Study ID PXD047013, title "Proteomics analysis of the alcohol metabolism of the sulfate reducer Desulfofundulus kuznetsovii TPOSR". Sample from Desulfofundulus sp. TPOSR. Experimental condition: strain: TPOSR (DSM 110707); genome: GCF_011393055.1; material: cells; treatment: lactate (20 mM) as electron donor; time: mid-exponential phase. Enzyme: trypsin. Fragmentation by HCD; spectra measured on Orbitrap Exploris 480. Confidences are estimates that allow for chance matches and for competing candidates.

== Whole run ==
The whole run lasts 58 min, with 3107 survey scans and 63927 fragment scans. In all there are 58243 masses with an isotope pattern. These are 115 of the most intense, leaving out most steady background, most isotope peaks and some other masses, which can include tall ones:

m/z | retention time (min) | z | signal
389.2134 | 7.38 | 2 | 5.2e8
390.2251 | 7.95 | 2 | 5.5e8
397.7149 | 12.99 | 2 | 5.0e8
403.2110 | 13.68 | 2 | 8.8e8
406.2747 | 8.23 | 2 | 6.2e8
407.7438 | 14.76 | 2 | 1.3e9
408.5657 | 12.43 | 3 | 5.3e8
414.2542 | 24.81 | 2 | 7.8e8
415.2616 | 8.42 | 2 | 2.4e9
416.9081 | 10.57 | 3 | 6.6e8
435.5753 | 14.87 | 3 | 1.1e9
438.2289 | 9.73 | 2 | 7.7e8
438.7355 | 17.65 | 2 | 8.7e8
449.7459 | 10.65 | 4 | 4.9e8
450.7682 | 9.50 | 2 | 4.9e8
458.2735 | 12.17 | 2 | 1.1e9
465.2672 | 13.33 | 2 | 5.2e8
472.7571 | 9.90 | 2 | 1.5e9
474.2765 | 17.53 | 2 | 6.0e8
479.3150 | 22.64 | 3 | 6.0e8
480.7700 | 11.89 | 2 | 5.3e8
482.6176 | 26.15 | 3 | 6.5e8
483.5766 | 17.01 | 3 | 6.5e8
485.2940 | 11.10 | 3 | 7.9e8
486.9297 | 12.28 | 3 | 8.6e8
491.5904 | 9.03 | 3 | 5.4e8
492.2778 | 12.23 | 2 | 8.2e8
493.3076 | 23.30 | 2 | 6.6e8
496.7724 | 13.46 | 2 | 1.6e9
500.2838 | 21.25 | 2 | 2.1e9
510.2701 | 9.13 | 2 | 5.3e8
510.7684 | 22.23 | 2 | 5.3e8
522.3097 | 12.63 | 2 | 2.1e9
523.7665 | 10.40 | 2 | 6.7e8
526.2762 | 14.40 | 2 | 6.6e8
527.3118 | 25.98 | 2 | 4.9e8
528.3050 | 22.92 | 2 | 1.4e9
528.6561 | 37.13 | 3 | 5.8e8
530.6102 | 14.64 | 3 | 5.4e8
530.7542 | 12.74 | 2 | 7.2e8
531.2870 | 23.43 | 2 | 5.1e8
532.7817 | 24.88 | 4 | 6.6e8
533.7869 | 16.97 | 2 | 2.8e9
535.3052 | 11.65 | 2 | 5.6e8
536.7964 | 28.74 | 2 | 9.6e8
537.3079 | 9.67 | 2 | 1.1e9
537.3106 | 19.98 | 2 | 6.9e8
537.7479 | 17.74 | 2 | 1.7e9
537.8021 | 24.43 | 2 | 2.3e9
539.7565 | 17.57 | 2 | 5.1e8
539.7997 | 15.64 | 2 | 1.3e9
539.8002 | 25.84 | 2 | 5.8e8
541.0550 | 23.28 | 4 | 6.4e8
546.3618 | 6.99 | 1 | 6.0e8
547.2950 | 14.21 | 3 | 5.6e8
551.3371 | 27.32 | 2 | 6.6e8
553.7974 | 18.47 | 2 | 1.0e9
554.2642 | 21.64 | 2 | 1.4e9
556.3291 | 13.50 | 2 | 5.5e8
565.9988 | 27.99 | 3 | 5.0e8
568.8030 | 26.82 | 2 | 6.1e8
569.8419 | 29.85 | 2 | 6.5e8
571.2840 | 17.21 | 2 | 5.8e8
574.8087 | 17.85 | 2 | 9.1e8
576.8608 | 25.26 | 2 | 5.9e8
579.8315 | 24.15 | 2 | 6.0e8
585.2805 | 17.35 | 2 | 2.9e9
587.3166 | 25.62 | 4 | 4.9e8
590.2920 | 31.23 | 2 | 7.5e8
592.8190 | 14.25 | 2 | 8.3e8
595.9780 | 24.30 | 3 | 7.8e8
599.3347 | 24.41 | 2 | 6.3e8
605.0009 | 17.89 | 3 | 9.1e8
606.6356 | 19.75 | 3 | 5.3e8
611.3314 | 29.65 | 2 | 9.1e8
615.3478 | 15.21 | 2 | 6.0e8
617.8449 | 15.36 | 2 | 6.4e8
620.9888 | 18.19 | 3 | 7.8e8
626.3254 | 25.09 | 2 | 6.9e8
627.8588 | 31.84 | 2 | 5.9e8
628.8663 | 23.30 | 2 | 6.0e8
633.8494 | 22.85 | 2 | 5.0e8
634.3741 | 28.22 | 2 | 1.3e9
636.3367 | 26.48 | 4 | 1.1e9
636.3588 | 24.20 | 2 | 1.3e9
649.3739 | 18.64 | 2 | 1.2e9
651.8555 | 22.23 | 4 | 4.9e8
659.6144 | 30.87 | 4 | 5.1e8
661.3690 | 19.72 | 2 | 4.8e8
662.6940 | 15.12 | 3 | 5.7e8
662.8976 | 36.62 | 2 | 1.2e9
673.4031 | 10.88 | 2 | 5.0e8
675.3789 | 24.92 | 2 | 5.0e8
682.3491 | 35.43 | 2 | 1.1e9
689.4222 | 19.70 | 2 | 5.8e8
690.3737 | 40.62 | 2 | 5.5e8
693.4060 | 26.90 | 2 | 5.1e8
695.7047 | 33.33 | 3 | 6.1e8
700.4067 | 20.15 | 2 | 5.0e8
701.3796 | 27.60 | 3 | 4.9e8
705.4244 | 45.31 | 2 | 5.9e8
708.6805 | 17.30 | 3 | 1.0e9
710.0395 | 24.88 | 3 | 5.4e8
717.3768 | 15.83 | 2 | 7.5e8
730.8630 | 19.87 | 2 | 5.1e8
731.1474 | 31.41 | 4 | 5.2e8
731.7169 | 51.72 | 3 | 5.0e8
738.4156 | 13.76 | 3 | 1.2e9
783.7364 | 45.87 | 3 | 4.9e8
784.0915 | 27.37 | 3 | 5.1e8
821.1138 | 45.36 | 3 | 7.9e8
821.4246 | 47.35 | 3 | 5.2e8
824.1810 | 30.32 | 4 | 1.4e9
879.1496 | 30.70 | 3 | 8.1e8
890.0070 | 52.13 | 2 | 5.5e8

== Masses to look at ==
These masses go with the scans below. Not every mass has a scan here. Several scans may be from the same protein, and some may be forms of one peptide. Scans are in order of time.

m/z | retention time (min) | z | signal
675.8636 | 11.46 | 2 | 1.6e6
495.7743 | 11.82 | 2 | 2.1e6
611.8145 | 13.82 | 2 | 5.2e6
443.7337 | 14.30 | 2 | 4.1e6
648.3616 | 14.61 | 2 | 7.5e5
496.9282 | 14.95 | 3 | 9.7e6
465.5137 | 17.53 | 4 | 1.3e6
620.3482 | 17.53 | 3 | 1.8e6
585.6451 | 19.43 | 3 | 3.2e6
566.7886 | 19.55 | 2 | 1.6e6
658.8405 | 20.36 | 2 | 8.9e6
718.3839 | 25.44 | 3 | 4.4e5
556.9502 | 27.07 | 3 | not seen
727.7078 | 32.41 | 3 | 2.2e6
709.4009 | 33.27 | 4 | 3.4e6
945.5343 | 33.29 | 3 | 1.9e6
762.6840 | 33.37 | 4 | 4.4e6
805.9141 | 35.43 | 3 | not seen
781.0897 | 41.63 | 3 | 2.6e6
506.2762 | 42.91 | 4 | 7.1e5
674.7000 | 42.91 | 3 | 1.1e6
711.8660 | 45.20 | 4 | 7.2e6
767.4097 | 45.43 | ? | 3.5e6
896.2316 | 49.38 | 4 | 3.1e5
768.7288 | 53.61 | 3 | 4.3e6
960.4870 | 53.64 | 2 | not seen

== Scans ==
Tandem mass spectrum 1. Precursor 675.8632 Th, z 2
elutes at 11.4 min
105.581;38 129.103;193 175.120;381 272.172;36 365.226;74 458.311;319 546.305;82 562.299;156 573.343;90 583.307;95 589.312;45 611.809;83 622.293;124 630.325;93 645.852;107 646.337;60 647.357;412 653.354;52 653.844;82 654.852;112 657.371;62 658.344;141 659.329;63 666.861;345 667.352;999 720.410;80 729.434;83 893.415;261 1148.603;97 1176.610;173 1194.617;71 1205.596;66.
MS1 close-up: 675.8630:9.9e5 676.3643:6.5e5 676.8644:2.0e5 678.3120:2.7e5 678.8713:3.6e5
Interpretation: KGGTYDRDAVLR, 99%
Protein: UvrABC system protein B (uvrB, A0A1M6C369, Desulfofundulus thermosubterraneus)
Matched peaks:
175.120 → y1
365.226 → y6++
458.311 → y4
573.343 → y5
583.307 → y10++
611.809 → y11++
622.293 → b6
666.861 → precursor-H2O++
667.352 → precursor-NH3++
729.434 → y6
893.415 → b8
1176.610 → b11
1205.596 → y11-NH3

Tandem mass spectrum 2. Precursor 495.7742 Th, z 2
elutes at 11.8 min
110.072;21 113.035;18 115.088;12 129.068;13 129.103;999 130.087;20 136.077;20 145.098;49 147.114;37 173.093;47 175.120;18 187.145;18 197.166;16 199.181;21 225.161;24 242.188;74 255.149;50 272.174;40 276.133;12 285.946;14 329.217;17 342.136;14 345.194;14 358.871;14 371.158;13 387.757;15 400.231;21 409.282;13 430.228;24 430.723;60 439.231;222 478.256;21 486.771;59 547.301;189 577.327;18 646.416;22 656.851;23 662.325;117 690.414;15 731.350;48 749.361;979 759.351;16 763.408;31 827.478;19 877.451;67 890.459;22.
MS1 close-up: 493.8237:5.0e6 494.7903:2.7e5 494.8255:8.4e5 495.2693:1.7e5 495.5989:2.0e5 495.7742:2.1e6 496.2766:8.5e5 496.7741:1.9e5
Interpretation: LKSDFQPR, 99%
Protein: UvrABC system protein B (uvrB, A0A1M6C369, Desulfofundulus thermosubterraneus)
Matched peaks:
175.120 → y1
225.161 → b2-NH3
242.188 → b2
255.149 → y2-NH3
272.174 → y2
276.133 → internal-FQ
329.217 → b3
400.231 → y3
430.228 → y7-H2O++
430.723 → y7-NH3++
439.231 → y7++
486.771 → precursor-H2O++
547.301 → y4
662.325 → y5
731.350 → y6-H2O
749.361 → y6
877.451 → y7

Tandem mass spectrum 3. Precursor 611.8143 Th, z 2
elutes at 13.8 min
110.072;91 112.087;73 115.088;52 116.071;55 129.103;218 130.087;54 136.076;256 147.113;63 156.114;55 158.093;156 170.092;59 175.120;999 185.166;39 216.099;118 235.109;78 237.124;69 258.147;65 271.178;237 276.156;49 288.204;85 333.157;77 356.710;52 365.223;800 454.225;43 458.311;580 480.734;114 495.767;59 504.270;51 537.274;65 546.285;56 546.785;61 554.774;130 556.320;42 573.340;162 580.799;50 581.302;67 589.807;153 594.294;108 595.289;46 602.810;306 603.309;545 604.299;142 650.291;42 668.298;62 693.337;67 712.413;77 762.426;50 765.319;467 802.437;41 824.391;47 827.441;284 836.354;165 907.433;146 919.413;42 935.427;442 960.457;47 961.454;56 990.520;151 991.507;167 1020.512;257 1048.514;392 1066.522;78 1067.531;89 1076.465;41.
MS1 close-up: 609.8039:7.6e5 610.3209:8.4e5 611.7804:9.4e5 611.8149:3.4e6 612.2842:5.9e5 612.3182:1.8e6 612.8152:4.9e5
Relative to scan 1, the neutral mass is about 128.10 Da lighter. Recurring here: scan 1's y1, y4, y5 and y6++. Moved by the same mass: that scan's b8 to 765.319 (b7 here), b11 to 1048.514 (b10 here).
Interpretation: GGTYDRDAVLR, 99%
Protein: UvrABC system protein B (uvrB, A0A1M6C369, Desulfofundulus thermosubterraneus)
Matched peaks:
112.087 → immonium R-NH3
136.076 → immonium Y
158.093 → y1-NH3
175.120 → y1
216.099 → b3
271.178 → y2-NH3
288.204 → y2
356.710 → y6-NH3++
365.223 → y6++
458.311 → y4
504.270 → y8++
546.285 → y9-NH3++
546.785 → y9-NH3++ isotope
573.340 → y5
602.810 → precursor-H2O++
650.291 → b6
712.413 → y6-NH3
765.319 → b7
827.441 → y7-NH3
836.354 → b8
907.433 → a9
935.427 → b9
1020.512 → a10
1048.514 → b10

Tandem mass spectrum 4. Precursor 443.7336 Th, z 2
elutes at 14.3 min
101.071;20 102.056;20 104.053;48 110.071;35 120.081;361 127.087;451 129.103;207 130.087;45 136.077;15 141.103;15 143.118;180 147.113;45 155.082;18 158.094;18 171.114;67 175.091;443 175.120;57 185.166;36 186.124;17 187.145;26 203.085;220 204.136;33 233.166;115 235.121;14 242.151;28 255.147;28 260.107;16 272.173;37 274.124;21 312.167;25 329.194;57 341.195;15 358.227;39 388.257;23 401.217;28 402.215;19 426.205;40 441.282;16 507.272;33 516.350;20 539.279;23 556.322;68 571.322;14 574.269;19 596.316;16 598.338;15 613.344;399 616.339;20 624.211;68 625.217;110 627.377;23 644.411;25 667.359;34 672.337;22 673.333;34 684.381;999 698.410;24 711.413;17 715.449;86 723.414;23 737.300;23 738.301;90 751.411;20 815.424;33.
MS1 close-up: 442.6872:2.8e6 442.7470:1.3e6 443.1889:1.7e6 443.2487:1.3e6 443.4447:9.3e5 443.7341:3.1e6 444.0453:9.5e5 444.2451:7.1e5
Interpretation: AMGINAPGR, 95%
Protein: NTP transferase domain-containing protein (GFC01_14660, A0A6N7IWE3, Desulfofundulus thermobenzoicus)
Matched peaks:
104.053 → immonium M
158.094 → y1-NH3
175.091 → a2
175.120 → y1
203.085 → b2
260.107 → b3
312.167 → y3-NH3
329.194 → y3
667.359 → y7-NH3
684.381 → y7
815.424 → y8

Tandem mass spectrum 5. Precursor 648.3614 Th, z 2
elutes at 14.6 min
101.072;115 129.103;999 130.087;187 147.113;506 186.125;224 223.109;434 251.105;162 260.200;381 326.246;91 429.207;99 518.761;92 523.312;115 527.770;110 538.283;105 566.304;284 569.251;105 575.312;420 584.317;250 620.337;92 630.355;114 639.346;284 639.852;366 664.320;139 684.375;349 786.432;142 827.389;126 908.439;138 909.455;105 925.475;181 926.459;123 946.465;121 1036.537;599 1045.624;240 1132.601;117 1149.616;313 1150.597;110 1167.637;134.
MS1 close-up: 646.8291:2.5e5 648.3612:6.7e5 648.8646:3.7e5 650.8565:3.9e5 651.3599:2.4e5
Interpretation: SYQERPFKLK, 90%
Protein: UvrABC system protein B (uvrB, A0A1M6C369, Desulfofundulus thermosubterraneus)
Matched peaks:
101.072 → immonium Q
129.103 → y1-H2O
130.087 → y1-NH3
147.113 → y1
223.109 → a2
251.105 → b2
260.200 → y2
518.761 → b8++
523.312 → y8++
566.304 → b9-H2O++
575.312 → b9++
639.346 → precursor-H2O++
639.852 → precursor-NH3++
664.320 → b5
908.439 → b7
1036.537 → b8
1045.624 → y8
1132.601 → b9-NH3
1149.616 → b9

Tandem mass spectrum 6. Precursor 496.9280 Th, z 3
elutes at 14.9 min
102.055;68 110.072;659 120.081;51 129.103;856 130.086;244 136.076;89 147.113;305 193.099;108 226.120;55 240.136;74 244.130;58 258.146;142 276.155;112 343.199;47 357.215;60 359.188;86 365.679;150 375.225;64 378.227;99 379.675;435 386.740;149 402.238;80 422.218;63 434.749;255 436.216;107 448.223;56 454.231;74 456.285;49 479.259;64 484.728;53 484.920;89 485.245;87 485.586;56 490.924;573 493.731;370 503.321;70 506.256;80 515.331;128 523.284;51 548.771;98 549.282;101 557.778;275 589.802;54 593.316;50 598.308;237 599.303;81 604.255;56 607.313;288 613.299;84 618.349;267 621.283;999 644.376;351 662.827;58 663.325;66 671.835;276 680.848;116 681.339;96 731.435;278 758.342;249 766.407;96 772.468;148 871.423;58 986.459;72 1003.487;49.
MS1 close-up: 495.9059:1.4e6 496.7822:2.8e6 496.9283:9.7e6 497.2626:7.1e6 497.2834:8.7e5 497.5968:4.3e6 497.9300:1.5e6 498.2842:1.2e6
Interpretation: RAMFDHLDKVEK, 99%
Protein: Transcriptional regulator, GntR family (SAMN02745219_01077, A0A1M6E072, Desulfofundulus thermosubterraneus)
Matched peaks:
102.055 → immonium E
110.072 → immonium H
120.081 → immonium F
129.103 → y1-H2O
130.086 → y1-NH3
147.113 → y1
244.130 → internal-DK
258.146 → y2-H2O
276.155 → y2
343.199 → internal-DKV
357.215 → y3-H2O
359.188 → b3
375.225 → y3
379.675 → b6++
434.749 → y7++
436.216 → b7++
456.285 → internal-LDKV
484.728 → b8-H2O++
490.924 → precursor-H2O+++
493.731 → b8++
503.321 → y4
506.256 → b4
548.771 → b9-H2O++
557.778 → b9++
598.308 → b10-H2O++
604.255 → b5-NH3
607.313 → b10++
618.349 → y5
621.283 → b5
662.827 → b11-H2O++
663.325 → b11-NH3++
671.835 → b11++
731.435 → y6
758.342 → b6
871.423 → b7
986.459 → b8

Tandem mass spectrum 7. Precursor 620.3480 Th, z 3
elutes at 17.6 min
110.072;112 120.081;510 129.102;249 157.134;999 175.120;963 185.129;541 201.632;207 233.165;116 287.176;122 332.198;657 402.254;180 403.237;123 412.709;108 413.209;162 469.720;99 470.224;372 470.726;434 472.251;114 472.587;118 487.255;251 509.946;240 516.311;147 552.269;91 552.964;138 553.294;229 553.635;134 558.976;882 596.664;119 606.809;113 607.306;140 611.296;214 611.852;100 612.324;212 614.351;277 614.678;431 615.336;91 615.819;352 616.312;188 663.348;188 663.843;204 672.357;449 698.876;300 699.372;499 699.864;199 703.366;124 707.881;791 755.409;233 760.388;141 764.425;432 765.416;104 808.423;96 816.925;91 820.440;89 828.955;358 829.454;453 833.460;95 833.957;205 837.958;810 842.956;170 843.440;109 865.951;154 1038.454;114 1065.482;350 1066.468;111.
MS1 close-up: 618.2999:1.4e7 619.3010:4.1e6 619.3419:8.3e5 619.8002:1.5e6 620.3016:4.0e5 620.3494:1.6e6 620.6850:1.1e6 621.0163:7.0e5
Interpretation: AIFLAIKEGRDQDARR, 99%
Protein: Transcriptional regulator, GntR family (SAMN02745219_01077, A0A1M6E072, Desulfofundulus thermosubterraneus)
Matched peaks:
120.081 → immonium F
157.134 → a2
175.120 → y1
185.129 → b2
201.632 → y3++
332.198 → b3
402.254 → y3
487.255 → y8++
516.311 → b5
558.976 → y14+++
606.809 → y10-H2O++
607.306 → y10-NH3++
614.351 → precursor-H2O+++
614.678 → precursor-NH3+++
615.819 → y10++
663.348 → y11-H2O++
663.843 → y11-NH3++
672.357 → y11++
698.876 → y12-H2O++
699.372 → y12-NH3++
707.881 → y12++
755.409 → y13-H2O++
764.425 → y13++
828.955 → y14-H2O++
829.454 → y14-NH3++
833.957 → b15-H2O++
837.958 → y14++
842.956 → b15++

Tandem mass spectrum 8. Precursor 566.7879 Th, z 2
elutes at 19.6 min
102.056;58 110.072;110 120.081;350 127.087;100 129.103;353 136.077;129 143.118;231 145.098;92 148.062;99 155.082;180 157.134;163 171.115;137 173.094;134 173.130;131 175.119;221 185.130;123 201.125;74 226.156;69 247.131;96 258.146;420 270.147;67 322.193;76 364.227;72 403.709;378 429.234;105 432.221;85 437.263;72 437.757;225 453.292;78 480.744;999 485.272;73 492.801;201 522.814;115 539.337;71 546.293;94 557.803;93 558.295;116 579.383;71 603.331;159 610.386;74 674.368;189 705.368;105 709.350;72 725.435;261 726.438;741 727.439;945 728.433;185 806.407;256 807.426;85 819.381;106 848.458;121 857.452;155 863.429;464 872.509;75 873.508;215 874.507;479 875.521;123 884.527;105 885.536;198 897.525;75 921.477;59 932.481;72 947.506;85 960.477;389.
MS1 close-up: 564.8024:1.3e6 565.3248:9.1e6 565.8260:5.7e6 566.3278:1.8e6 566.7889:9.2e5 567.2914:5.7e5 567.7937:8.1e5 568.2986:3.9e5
Interpretation: ATPGPYELER, 99%
Protein: UvrABC system protein B (uvrB, A0A1M6C369, Desulfofundulus thermosubterraneus)
Matched peaks:
102.056 → immonium E
136.077 → immonium Y
145.098 → a2
155.082 → b2-H2O
173.094 → b2
175.119 → y1
270.147 → b3
403.709 → y6++
432.221 → y7++
480.744 → y8++
546.293 → y4
709.350 → y5
806.407 → y6
863.429 → y7
960.477 → y8

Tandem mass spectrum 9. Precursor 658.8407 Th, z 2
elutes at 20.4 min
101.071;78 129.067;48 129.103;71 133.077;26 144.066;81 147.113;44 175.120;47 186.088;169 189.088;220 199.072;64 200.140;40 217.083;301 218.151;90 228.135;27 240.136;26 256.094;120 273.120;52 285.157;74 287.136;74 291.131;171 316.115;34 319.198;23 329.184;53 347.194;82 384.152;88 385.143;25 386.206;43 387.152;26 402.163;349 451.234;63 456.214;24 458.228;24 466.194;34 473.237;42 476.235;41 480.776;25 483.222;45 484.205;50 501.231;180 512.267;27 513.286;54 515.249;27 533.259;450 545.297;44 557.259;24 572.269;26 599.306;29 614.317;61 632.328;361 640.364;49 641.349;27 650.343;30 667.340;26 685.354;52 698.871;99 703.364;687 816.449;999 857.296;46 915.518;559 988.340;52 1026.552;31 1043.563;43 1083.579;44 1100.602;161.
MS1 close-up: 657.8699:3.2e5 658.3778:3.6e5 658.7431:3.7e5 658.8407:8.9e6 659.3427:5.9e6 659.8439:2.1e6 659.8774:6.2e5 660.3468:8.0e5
Interpretation: DTGQVLAVGEEAK, 99%
Protein: Cell shape-determining protein MreB (mreB, A0A1M6FJQ7, Desulfofundulus thermosubterraneus)
Matched peaks:
101.071 → immonium Q
129.103 → y1-H2O
147.113 → y1
186.088 → internal-GQ
189.088 → a2
199.072 → b2-H2O
200.140 → y2-H2O
217.083 → b2
218.151 → y2
228.135 → internal-QV
256.094 → b3-H2O
285.157 → internal-GQV
287.136 → internal-TGQ
316.115 → internal-GEE
329.184 → y3-H2O
347.194 → y3
384.152 → b4-H2O
386.206 → internal-TGQV
387.152 → internal-GEEA
402.163 → b4
458.228 → y4-H2O
473.237 → a5
476.235 → y4
483.222 → b5-H2O
484.205 → b5-NH3
501.231 → b5
513.286 → y10-H2O++
515.249 → y5-H2O
533.259 → y5
614.317 → b6
632.328 → y6
667.340 → b7-H2O
685.354 → b7
703.364 → y7
816.449 → y8
915.518 → y9
1026.552 → y10-NH3
1083.579 → y11-NH3
1100.602 → y11

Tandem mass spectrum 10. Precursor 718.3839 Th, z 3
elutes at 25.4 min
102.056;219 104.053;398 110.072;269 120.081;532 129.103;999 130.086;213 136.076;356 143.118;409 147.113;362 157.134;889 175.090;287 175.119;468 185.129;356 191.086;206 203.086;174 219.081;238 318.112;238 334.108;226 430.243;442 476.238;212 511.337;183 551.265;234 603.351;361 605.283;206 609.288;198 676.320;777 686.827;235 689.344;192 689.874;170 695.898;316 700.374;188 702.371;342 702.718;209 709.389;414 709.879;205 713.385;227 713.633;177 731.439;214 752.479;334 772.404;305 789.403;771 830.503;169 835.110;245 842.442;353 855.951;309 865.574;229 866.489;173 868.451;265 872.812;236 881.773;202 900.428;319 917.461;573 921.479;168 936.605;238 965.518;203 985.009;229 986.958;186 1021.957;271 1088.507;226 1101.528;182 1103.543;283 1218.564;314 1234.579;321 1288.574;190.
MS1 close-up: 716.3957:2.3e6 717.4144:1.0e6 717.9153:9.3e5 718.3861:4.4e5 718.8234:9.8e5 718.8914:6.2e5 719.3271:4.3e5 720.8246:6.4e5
Interpretation: SIRIAGDEMDEAIIQHVKK, 90%
Protein: Cell shape-determining protein MreB (mreB, A0A1M6FJQ7, Desulfofundulus thermosubterraneus)
Matched peaks:
102.056 → immonium E
104.053 → immonium M
110.072 → immonium H
129.103 → y1-H2O
130.086 → y1-NH3
147.113 → y1
511.337 → y4
609.288 → b11++
713.385 → b7
752.479 → y6
842.442 → b8
865.574 → y7
936.605 → y8
1088.507 → b10
1288.574 → b12
Further peaks fit a co-eluting peptide: M(+15.99)ADWQIAEEAEK/2 at m/z 718.82, with b2 219.081, b3 334.108, y4 476.238, y5 605.283, y6 676.320, y7 789.403, y8 917.461, y9 1103.543, y10 1218.564

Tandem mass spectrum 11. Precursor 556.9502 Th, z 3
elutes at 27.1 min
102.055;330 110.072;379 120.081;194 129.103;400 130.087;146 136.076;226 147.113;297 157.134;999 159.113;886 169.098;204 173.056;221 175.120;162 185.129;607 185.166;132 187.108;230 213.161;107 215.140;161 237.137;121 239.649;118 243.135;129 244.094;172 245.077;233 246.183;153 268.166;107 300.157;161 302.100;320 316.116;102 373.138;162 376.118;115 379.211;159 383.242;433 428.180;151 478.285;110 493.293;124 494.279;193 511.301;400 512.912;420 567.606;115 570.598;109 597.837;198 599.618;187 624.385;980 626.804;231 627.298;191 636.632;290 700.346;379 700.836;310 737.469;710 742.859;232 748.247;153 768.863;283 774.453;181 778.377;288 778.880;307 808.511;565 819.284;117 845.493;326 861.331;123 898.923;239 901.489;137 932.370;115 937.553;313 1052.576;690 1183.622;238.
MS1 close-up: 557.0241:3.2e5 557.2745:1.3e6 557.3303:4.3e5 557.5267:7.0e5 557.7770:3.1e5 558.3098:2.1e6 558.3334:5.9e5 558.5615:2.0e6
Interpretation: IAGDEMDEAIIQHVK, 99%
Protein: Cell shape-determining protein MreB (mreB, A0A1M6FJQ7, Desulfofundulus thermosubterraneus)
Matched peaks:
102.055 → immonium E
110.072 → immonium H
129.103 → y1-H2O
130.087 → y1-NH3
147.113 → y1
157.134 → a2
173.056 → internal-GD
185.129 → b2
237.137 → internal-HV
244.094 → internal-AGD
245.077 → internal-DE
246.183 → y2
302.100 → internal-GDE
316.116 → internal-DEA
373.138 → internal-AGDE
376.118 → internal-DEM
379.211 → internal-IQH
383.242 → y3
493.293 → y4-H2O
494.279 → y4-NH3
511.301 → y4
624.385 → y5
737.469 → y6
742.859 → y13++
778.377 → y14++
778.880 → y14++ isotope
808.511 → y7
861.331 → b8
932.370 → b9
937.553 → y8
1052.576 → y9
1183.622 → y10

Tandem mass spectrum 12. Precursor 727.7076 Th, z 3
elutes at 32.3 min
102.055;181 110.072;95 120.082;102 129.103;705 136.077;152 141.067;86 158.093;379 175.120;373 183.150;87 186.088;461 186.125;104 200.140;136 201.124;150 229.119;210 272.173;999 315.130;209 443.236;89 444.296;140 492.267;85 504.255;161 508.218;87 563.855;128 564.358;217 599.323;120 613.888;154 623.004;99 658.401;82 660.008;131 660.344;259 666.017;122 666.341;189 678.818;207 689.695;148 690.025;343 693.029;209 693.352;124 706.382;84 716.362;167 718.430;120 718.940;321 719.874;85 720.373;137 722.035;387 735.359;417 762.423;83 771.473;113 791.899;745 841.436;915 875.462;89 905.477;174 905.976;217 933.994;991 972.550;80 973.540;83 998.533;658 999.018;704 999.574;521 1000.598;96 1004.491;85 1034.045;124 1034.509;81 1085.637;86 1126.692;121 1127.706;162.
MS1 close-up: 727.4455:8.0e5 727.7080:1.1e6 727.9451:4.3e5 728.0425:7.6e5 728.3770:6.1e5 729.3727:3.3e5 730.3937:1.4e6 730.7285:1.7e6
Interpretation: NAEGKVILYADRITESMDR, 99%
Protein: UvrABC system protein B (uvrB, A0A1M6C369, Desulfofundulus thermosubterraneus)
Matched peaks:
102.055 → immonium E
136.077 → immonium Y
158.093 → a2
175.120 → y1
186.088 → b2
315.130 → b3
504.255 → y8++
508.218 → y4
599.323 → b6
666.017 → y17+++
678.818 → y11++
689.695 → y18+++
690.025 → y18+++ isotope
722.035 → precursor-NH3+++
735.359 → y12++
791.899 → y13++
841.436 → y14++
905.477 → y15++
905.976 → y15++ isotope
933.994 → y16++
1034.045 → y18++

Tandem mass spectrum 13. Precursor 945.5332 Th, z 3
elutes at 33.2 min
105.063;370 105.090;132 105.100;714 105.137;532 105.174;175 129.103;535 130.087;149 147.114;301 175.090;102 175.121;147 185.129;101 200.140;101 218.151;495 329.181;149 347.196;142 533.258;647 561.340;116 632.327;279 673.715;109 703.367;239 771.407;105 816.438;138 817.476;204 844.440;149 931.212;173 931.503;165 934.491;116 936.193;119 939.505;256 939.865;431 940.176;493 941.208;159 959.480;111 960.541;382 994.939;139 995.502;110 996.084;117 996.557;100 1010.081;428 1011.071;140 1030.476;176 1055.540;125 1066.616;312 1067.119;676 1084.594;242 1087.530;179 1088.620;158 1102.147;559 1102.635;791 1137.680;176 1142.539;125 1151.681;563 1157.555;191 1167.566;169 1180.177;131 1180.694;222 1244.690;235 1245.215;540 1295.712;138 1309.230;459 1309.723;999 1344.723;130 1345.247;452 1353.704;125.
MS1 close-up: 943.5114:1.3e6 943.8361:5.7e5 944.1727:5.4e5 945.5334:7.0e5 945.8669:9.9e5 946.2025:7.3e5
Against scan 9, the neutral mass is about 1517.91 Da heavier. Shared peaks include scan 9's y1, y2, y3, y5, y6, y7 and y8.
Interpretation: GIVLREPSVVAIQRDTGQVLAVGEEAK, 90%
Protein: Cell shape-determining protein MreB (mreB, A0A1M6FJQ7, Desulfofundulus thermosubterraneus)
Matched peaks:
129.103 → y1-H2O
130.087 → y1-NH3
147.114 → y1
200.140 → y2-H2O
218.151 → y2
329.181 → y3-H2O
347.196 → y3
533.258 → y5
561.340 → b11++
632.327 → y6
703.367 → y7
816.438 → y8
817.476 → b15++
939.865 → precursor-NH3+++
960.541 → b18++
1010.081 → b19++
1066.616 → b20++
1067.119 → b20++ isotope
1102.147 → b21++
1151.681 → b22++
1180.177 → b23++
1244.690 → b24++
1309.230 → b25++
1309.723 → b25++ isotope
1344.723 → b26++

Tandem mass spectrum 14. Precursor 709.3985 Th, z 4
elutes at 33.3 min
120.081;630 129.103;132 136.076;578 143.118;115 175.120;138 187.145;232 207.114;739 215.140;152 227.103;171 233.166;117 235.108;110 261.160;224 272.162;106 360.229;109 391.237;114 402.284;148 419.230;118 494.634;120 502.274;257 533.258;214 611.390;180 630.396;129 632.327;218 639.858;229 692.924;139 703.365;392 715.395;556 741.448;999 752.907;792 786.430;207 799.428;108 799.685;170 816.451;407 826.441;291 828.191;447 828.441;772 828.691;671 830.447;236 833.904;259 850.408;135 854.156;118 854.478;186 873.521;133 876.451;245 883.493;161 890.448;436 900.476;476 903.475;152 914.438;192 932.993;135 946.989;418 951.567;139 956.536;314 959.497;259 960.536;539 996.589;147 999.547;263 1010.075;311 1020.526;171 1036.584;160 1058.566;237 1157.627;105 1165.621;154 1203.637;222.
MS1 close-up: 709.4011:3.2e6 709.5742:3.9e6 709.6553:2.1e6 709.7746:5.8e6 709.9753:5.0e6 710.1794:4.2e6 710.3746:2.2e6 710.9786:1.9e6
The same neutral mass as scan 13, at another charge and at about the same time. Recurring here: scan 13's b18++, b19++, y5, y6, y7 and y8.
Interpretation: GIVLREPSVVAIQRDTGQVLAVGEEAK, 60% / other, 40%
Protein: Cell shape-determining protein MreB (mreB, A0A1M6FJQ7, Desulfofundulus thermosubterraneus), if the peptide is right
Matched peaks:
129.103 → y1-H2O
143.118 → a2
533.258 → y5
632.327 → y6
703.365 → y7
799.428 → y8-NH3
816.451 → y8
951.567 → b9
960.536 → b18++
1010.075 → b19++
Further peaks fit a co-eluting peptide: TLGFVNAPALMQR/2 at m/z 709.39, with y1 175.120, b2 215.140, b3 272.162, b4 419.230, y6 715.395, y7 786.430, y8 900.476, y9 999.547, y11 1203.637

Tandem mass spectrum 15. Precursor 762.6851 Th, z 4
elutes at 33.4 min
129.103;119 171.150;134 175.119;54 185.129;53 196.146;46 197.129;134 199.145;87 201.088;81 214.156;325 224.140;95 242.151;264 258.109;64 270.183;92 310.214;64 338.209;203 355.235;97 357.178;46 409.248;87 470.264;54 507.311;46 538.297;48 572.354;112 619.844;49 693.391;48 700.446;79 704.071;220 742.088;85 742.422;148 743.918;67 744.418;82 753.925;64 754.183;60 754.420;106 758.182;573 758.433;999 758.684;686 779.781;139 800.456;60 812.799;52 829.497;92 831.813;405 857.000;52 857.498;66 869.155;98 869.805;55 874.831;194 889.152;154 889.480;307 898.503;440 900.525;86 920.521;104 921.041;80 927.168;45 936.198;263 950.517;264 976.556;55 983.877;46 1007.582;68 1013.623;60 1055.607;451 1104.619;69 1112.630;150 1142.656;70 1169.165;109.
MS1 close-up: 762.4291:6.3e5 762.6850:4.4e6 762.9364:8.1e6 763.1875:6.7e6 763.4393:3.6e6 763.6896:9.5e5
Interpretation: QLIAEGVLNPGDKLISEKELAEKLQVGR, 99%
Protein: Transcriptional regulator, GntR family (SAMN02745219_01077, A0A1M6E072, Desulfofundulus thermosubterraneus)
Matched peaks:
175.119 → y1
185.129 → internal-IA
201.088 → internal-AE
214.156 → a2
224.140 → b2-H2O
242.151 → b2
258.109 → internal-AEG
270.183 → internal-GVL
338.209 → b3-NH3
355.235 → b3
357.178 → internal-AEGV
409.248 → b4-NH3
507.311 → y9++
538.297 → b5-NH3
572.354 → y5
693.391 → b7-H2O
700.446 → y6
704.071 → y19+++
742.088 → y20+++
742.422 → y20+++ isotope
743.918 → y13++
744.418 → y13++ isotope
758.182 → precursor-H2O++++
758.433 → precursor-NH3++++
758.684 → precursor-NH3++++ isotope
779.781 → y21+++
800.456 → y14++
812.799 → y22+++
829.497 → y7
831.813 → y23+++
857.000 → y15++
857.498 → y15++ isotope
874.831 → y24+++
889.480 → b17++
898.503 → y25+++
900.525 → y8
920.521 → b9-H2O
921.041 → y16++
936.198 → y26+++
1013.623 → y9
1055.607 → y19++
1112.630 → y20++
1142.656 → y10
1169.165 → y21++

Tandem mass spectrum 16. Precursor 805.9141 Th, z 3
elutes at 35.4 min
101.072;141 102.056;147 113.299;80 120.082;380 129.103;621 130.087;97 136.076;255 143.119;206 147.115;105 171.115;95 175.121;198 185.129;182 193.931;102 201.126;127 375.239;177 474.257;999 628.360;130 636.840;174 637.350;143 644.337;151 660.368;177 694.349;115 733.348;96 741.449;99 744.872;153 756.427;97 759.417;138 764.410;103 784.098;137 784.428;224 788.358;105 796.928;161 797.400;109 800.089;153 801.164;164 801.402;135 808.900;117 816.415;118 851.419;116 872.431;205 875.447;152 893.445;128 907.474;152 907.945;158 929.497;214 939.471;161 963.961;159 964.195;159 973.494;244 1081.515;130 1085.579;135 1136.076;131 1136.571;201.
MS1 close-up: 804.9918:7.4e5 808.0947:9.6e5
Interpretation: not identified

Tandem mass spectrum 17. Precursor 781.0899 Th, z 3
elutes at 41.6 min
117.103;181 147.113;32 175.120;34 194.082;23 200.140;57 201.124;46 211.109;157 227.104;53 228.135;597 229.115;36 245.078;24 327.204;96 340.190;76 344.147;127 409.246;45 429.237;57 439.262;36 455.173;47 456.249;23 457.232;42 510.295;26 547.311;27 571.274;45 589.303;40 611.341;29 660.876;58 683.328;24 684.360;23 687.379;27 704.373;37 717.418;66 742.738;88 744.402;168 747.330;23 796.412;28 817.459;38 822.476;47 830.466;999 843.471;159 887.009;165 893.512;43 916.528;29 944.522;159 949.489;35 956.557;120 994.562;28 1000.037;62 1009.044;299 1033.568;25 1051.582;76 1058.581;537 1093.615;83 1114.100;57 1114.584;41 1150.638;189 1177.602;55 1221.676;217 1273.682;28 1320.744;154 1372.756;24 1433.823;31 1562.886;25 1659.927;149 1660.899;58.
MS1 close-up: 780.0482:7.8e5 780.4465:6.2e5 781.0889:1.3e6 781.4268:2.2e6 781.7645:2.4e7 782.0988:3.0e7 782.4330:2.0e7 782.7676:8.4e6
Interpretation: IGLFSKDMGIDLGTANSLVYVK, 90%
Protein: Cell shape-determining protein MreB (mreB, A0A1M6FJQ7, Desulfofundulus thermosubterraneus)
Matched peaks:
147.113 → y1
409.246 → y3
589.303 → b11++
744.402 → b7-NH3
822.476 → y7
893.512 → y8
949.489 → b9
994.562 → y9
1033.568 → y10-H2O
1051.582 → y10
1114.584 → y21++
1177.602 → b11
Further peaks fit a co-eluting peptide: VQVEDIPEIVAGHLVGGQVVER/3 at m/z 781.76, with y1 175.120, b2 228.135, b3 327.204, b4 456.249, b5 571.274, b6 684.360, y6 687.379, y8 843.471, y9 956.557, y10 1093.615, y11 1150.638, y12 1221.676, y13 1320.744, y14 1433.823, y16 1659.927

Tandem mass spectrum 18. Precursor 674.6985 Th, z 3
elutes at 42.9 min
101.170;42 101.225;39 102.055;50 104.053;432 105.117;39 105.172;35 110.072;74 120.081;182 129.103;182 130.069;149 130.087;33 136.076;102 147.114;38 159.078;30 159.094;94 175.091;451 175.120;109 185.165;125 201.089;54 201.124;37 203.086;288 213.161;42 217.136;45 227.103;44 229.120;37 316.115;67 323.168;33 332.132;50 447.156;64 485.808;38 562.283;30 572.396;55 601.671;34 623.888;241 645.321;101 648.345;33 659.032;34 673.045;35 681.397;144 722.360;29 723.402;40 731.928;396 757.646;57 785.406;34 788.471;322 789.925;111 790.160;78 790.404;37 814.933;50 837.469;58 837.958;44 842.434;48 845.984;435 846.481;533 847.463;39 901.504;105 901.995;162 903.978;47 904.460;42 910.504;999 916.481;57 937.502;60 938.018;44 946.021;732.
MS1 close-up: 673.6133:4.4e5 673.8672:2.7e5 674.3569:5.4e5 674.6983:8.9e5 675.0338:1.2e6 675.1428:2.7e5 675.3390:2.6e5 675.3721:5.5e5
Interpretation: MAEDLTDYLRELGIKVR, 99%
Protein: UvrABC system protein B (uvrB, A0A1M6C369, Desulfofundulus thermosubterraneus)
Matched peaks:
102.055 → immonium E
104.053 → immonium M
136.076 → immonium Y
175.091 → a2
175.120 → y1
201.089 → internal-AE
201.124 → internal-DL-CO
203.086 → b2
229.120 → internal-DL
316.115 → internal-AED
332.132 → b3
447.156 → b4
485.808 → y8++
572.396 → y5
623.888 → y10++
681.397 → y11++
723.402 → y12-NH3++
731.928 → y12++
788.471 → y13++
837.469 → y14-NH3++
845.984 → y14++
846.481 → y14++ isotope
901.504 → y15-H2O++
901.995 → y15-NH3++
910.504 → y15++
937.502 → y16-NH3++
946.021 → y16++

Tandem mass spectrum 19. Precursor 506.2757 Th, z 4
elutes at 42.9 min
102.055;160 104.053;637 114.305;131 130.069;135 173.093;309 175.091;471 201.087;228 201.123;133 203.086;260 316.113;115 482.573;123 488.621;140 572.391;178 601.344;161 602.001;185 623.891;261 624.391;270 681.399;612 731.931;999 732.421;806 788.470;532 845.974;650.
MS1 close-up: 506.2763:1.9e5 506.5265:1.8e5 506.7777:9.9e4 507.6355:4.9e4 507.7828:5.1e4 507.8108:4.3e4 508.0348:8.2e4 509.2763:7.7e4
Same neutral mass as scan 18, in a different charge state and at about the same time. Recurring here: scan 18's b2, y5, y10++, y11++, y12++, y13++ and y14++.
Interpretation: MAEDLTDYLRELGIKVR, 90%
Protein: UvrABC system protein B (uvrB, A0A1M6C369, Desulfofundulus thermosubterraneus)
Matched peaks:
102.055 → immonium E
104.053 → immonium M
173.093 → internal-AE-CO
175.091 → a2
201.087 → internal-AE
203.086 → b2
316.113 → internal-AED
572.391 → y5
623.891 → y10++
624.391 → y10++ isotope
681.399 → y11++
731.931 → y12++
788.470 → y13++
845.974 → y14++

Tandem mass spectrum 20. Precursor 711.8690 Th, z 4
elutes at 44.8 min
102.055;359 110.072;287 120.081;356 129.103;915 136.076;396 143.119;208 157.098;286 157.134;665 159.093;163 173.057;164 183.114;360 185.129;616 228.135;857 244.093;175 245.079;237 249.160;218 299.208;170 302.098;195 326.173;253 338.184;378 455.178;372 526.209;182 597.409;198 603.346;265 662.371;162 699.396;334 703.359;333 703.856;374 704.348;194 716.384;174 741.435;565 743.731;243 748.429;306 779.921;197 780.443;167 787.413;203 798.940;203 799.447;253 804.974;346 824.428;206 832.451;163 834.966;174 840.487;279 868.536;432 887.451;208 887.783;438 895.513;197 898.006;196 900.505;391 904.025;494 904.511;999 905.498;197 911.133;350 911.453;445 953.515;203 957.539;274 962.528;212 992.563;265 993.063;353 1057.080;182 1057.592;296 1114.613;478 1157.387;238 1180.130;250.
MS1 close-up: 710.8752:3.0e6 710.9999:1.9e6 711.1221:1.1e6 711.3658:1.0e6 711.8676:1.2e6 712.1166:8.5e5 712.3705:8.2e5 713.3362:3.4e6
Interpretation: IAGDEMDEAIIQHVKKAYNLMIGER, 90%
Protein: Cell shape-determining protein MreB (mreB, A0A1M6FJQ7, Desulfofundulus thermosubterraneus)
Matched peaks:
102.055 → immonium E
110.072 → immonium H
136.076 → immonium Y
157.134 → a2
185.129 → b2
244.093 → internal-AGD
302.098 → internal-GDE
779.921 → y13++
832.451 → y7
834.966 → y14-H2O++
887.451 → y23+++
887.783 → y23+++ isotope
900.505 → y15++
911.133 → y24+++
992.563 → y17++
993.063 → y17++ isotope
1057.080 → y18++
1114.613 → y19++
1180.130 → y20++

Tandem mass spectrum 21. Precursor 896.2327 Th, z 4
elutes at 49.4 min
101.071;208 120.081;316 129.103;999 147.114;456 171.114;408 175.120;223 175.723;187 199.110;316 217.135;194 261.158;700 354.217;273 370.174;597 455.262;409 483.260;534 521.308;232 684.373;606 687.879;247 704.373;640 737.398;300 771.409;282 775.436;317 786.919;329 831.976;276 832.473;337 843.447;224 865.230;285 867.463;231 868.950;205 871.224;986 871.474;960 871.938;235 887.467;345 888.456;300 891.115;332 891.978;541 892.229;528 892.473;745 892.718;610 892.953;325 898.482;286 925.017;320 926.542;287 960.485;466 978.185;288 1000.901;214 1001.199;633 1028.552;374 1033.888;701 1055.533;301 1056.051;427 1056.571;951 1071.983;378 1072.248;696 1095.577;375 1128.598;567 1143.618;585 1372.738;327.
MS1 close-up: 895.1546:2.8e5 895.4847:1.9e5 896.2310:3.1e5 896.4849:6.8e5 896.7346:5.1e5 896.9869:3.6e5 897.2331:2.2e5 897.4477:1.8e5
Interpretation: TPGNIVAIRPMKDGVIADFDVTQSMIKYFINK, 90%
Protein: Cell shape-determining protein MreB (mreB, A0A1M6FJQ7, Desulfofundulus thermosubterraneus)
Matched peaks:
101.071 → immonium Q
120.081 → immonium F
129.103 → y1-H2O
147.114 → y1
171.114 → a2
199.110 → b2
261.158 → y2
370.174 → b4
455.262 → a5
483.260 → b5
521.308 → y4
684.373 → y5
704.373 → b20+++
737.398 → b21+++
775.436 → b15++
831.976 → b16++
832.473 → b16++ isotope
867.463 → y14++
887.467 → y23+++
891.978 → precursor-NH3++++
892.229 → precursor-NH3++++ isotope
892.473 → precursor-NH3++++ 2nd isotope
892.718 → precursor-NH3++++ 3rd isotope
925.017 → b18++
960.485 → y16++
1033.888 → y27+++
1056.051 → b20++
1128.598 → y30+++
1143.618 → y9
1372.738 → y11

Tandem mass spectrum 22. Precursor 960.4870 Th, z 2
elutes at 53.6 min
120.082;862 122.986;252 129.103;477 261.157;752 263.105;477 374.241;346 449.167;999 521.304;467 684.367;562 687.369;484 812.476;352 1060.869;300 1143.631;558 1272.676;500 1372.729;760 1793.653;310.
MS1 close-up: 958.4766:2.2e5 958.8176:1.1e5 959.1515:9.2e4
Relative to scan 21, the neutral mass is about 1661.94 Da lighter. Shared peaks include scan 21's y2, y4, y5, y9 and y11.
Interpretation: ADFDVTQSMIKYFINK, 99%
Protein: Cell shape-determining protein MreB (mreB, A0A1M6FJQ7, Desulfofundulus thermosubterraneus)
Matched peaks:
120.082 → immonium F
129.103 → y1-H2O
261.157 → y2
263.105 → internal-DF
374.241 → y3
449.167 → b4
521.304 → y4
684.367 → y5
812.476 → y6
1143.631 → y9
1372.729 → y11

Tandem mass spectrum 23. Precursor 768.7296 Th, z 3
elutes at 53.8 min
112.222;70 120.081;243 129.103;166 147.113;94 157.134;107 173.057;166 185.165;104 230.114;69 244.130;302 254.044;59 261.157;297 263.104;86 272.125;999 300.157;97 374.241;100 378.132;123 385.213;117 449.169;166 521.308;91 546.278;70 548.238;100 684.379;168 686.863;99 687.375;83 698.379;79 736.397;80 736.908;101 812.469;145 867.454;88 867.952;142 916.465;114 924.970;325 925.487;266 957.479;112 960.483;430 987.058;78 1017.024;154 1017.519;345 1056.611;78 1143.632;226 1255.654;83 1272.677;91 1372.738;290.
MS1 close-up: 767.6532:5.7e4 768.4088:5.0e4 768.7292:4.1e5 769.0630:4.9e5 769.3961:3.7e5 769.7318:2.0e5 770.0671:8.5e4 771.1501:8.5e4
Compared with scan 22, this peptide measures about 384.21 Da heavier. Recurring here: scan 22's y2, y3, y4, y5, y6, y9 and y11.
Interpretation: DGVIADFDVTQSMIKYFINK, 99%
Protein: Cell shape-determining protein MreB (mreB, A0A1M6FJQ7, Desulfofundulus thermosubterraneus)
Matched peaks:
120.081 → immonium F
129.103 → y1-H2O
147.113 → y1
173.057 → b2
230.114 → internal-TQ
244.130 → a3
261.157 → y2
263.104 → internal-DF
272.125 → b3
300.157 → internal-IAD
374.241 → y3
378.132 → internal-DFD
385.213 → b4
449.169 → internal-ADFD
521.308 → y4
684.379 → y5
686.863 → y11++
736.397 → y12++
812.469 → y6
867.454 → y14++
867.952 → y14++ isotope
916.465 → y15-NH3++
924.970 → y15++
960.483 → y16++
1017.024 → y17++
1017.519 → y17++ isotope
1056.611 → y8
1143.632 → y9
1372.738 → y11

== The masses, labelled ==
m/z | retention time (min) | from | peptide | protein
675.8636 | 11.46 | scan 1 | KGGTYDRDAVLR | uvrB
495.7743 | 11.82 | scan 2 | LKSDFQPR | uvrB
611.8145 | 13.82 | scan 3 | GGTYDRDAVLR | uvrB
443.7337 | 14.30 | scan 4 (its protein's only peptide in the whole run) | AMGINAPGR | NTP transferase domain-containing protein (A0A6N7IWE3) (rests on one peptide)
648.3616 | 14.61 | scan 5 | SYQERPFKLK | uvrB
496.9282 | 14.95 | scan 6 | RAMFDHLDKVEK | Transcriptional regulator, GntR family (A0A1M6E072)
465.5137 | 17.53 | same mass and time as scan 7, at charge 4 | AIFLAIKEGRDQDARR | Transcriptional regulator, GntR family (A0A1M6E072)
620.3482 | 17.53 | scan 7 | AIFLAIKEGRDQDARR | Transcriptional regulator, GntR family (A0A1M6E072)
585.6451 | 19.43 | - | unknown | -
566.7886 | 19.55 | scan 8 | ATPGPYELER | uvrB
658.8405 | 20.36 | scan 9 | DTGQVLAVGEEAK | mreB
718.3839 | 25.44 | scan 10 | SIRIAGDEMDEAIIQHVKK | mreB
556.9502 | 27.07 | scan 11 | IAGDEMDEAIIQHVK | mreB
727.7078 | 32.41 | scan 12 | NAEGKVILYADRITESMDR | uvrB
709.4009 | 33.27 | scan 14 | GIVLREPSVVAIQRDTGQVLAVGEEAK (uncertain) | mreB, if the peptide is right
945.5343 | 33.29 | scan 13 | GIVLREPSVVAIQRDTGQVLAVGEEAK | mreB
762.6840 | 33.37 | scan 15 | QLIAEGVLNPGDKLISEKELAEKLQVGR | Transcriptional regulator, GntR family (A0A1M6E072)
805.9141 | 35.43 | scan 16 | unknown | -
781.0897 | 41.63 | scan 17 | IGLFSKDMGIDLGTANSLVYVK | mreB
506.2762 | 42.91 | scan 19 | MAEDLTDYLRELGIKVR | uvrB
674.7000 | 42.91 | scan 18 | MAEDLTDYLRELGIKVR | uvrB
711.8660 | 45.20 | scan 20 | IAGDEMDEAIIQHVKKAYNLMIGER | mreB
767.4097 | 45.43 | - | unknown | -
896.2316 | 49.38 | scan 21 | TPGNIVAIRPMKDGVIADFDVTQSMIKYFINK | mreB
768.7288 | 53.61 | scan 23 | DGVIADFDVTQSMIKYFINK | mreB
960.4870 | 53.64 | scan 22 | ADFDVTQSMIKYFINK | mreB

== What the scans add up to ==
- Scans 1, 2, 3, 5, 8, 12, 18 and 19: 7 peptides of UvrABC system protein B (uvrB, A0A1M6C369, Desulfofundulus thermosubterraneus). These scans cover residues 2-17, 166-177, 397-406, 460-476 and 547-565 of its 680 residues.
- Scans 6, 7 and 15: 3 peptides of Transcriptional regulator, GntR family (SAMN02745219_01077, A0A1M6E072, Desulfofundulus thermosubterraneus). These scans cover residues 23-50 and 204-230 of its 234 residues.
- Scans 9, 10, 11, 13, 17, 20, 21, 22 and 23: 9 peptides of Cell shape-determining protein MreB (mreB, A0A1M6FJQ7, Desulfofundulus thermosubterraneus). These scans cover residues 3-24, 27-53, 59-90 and 179-206 of its 343 residues. Scan 14 may belong here too.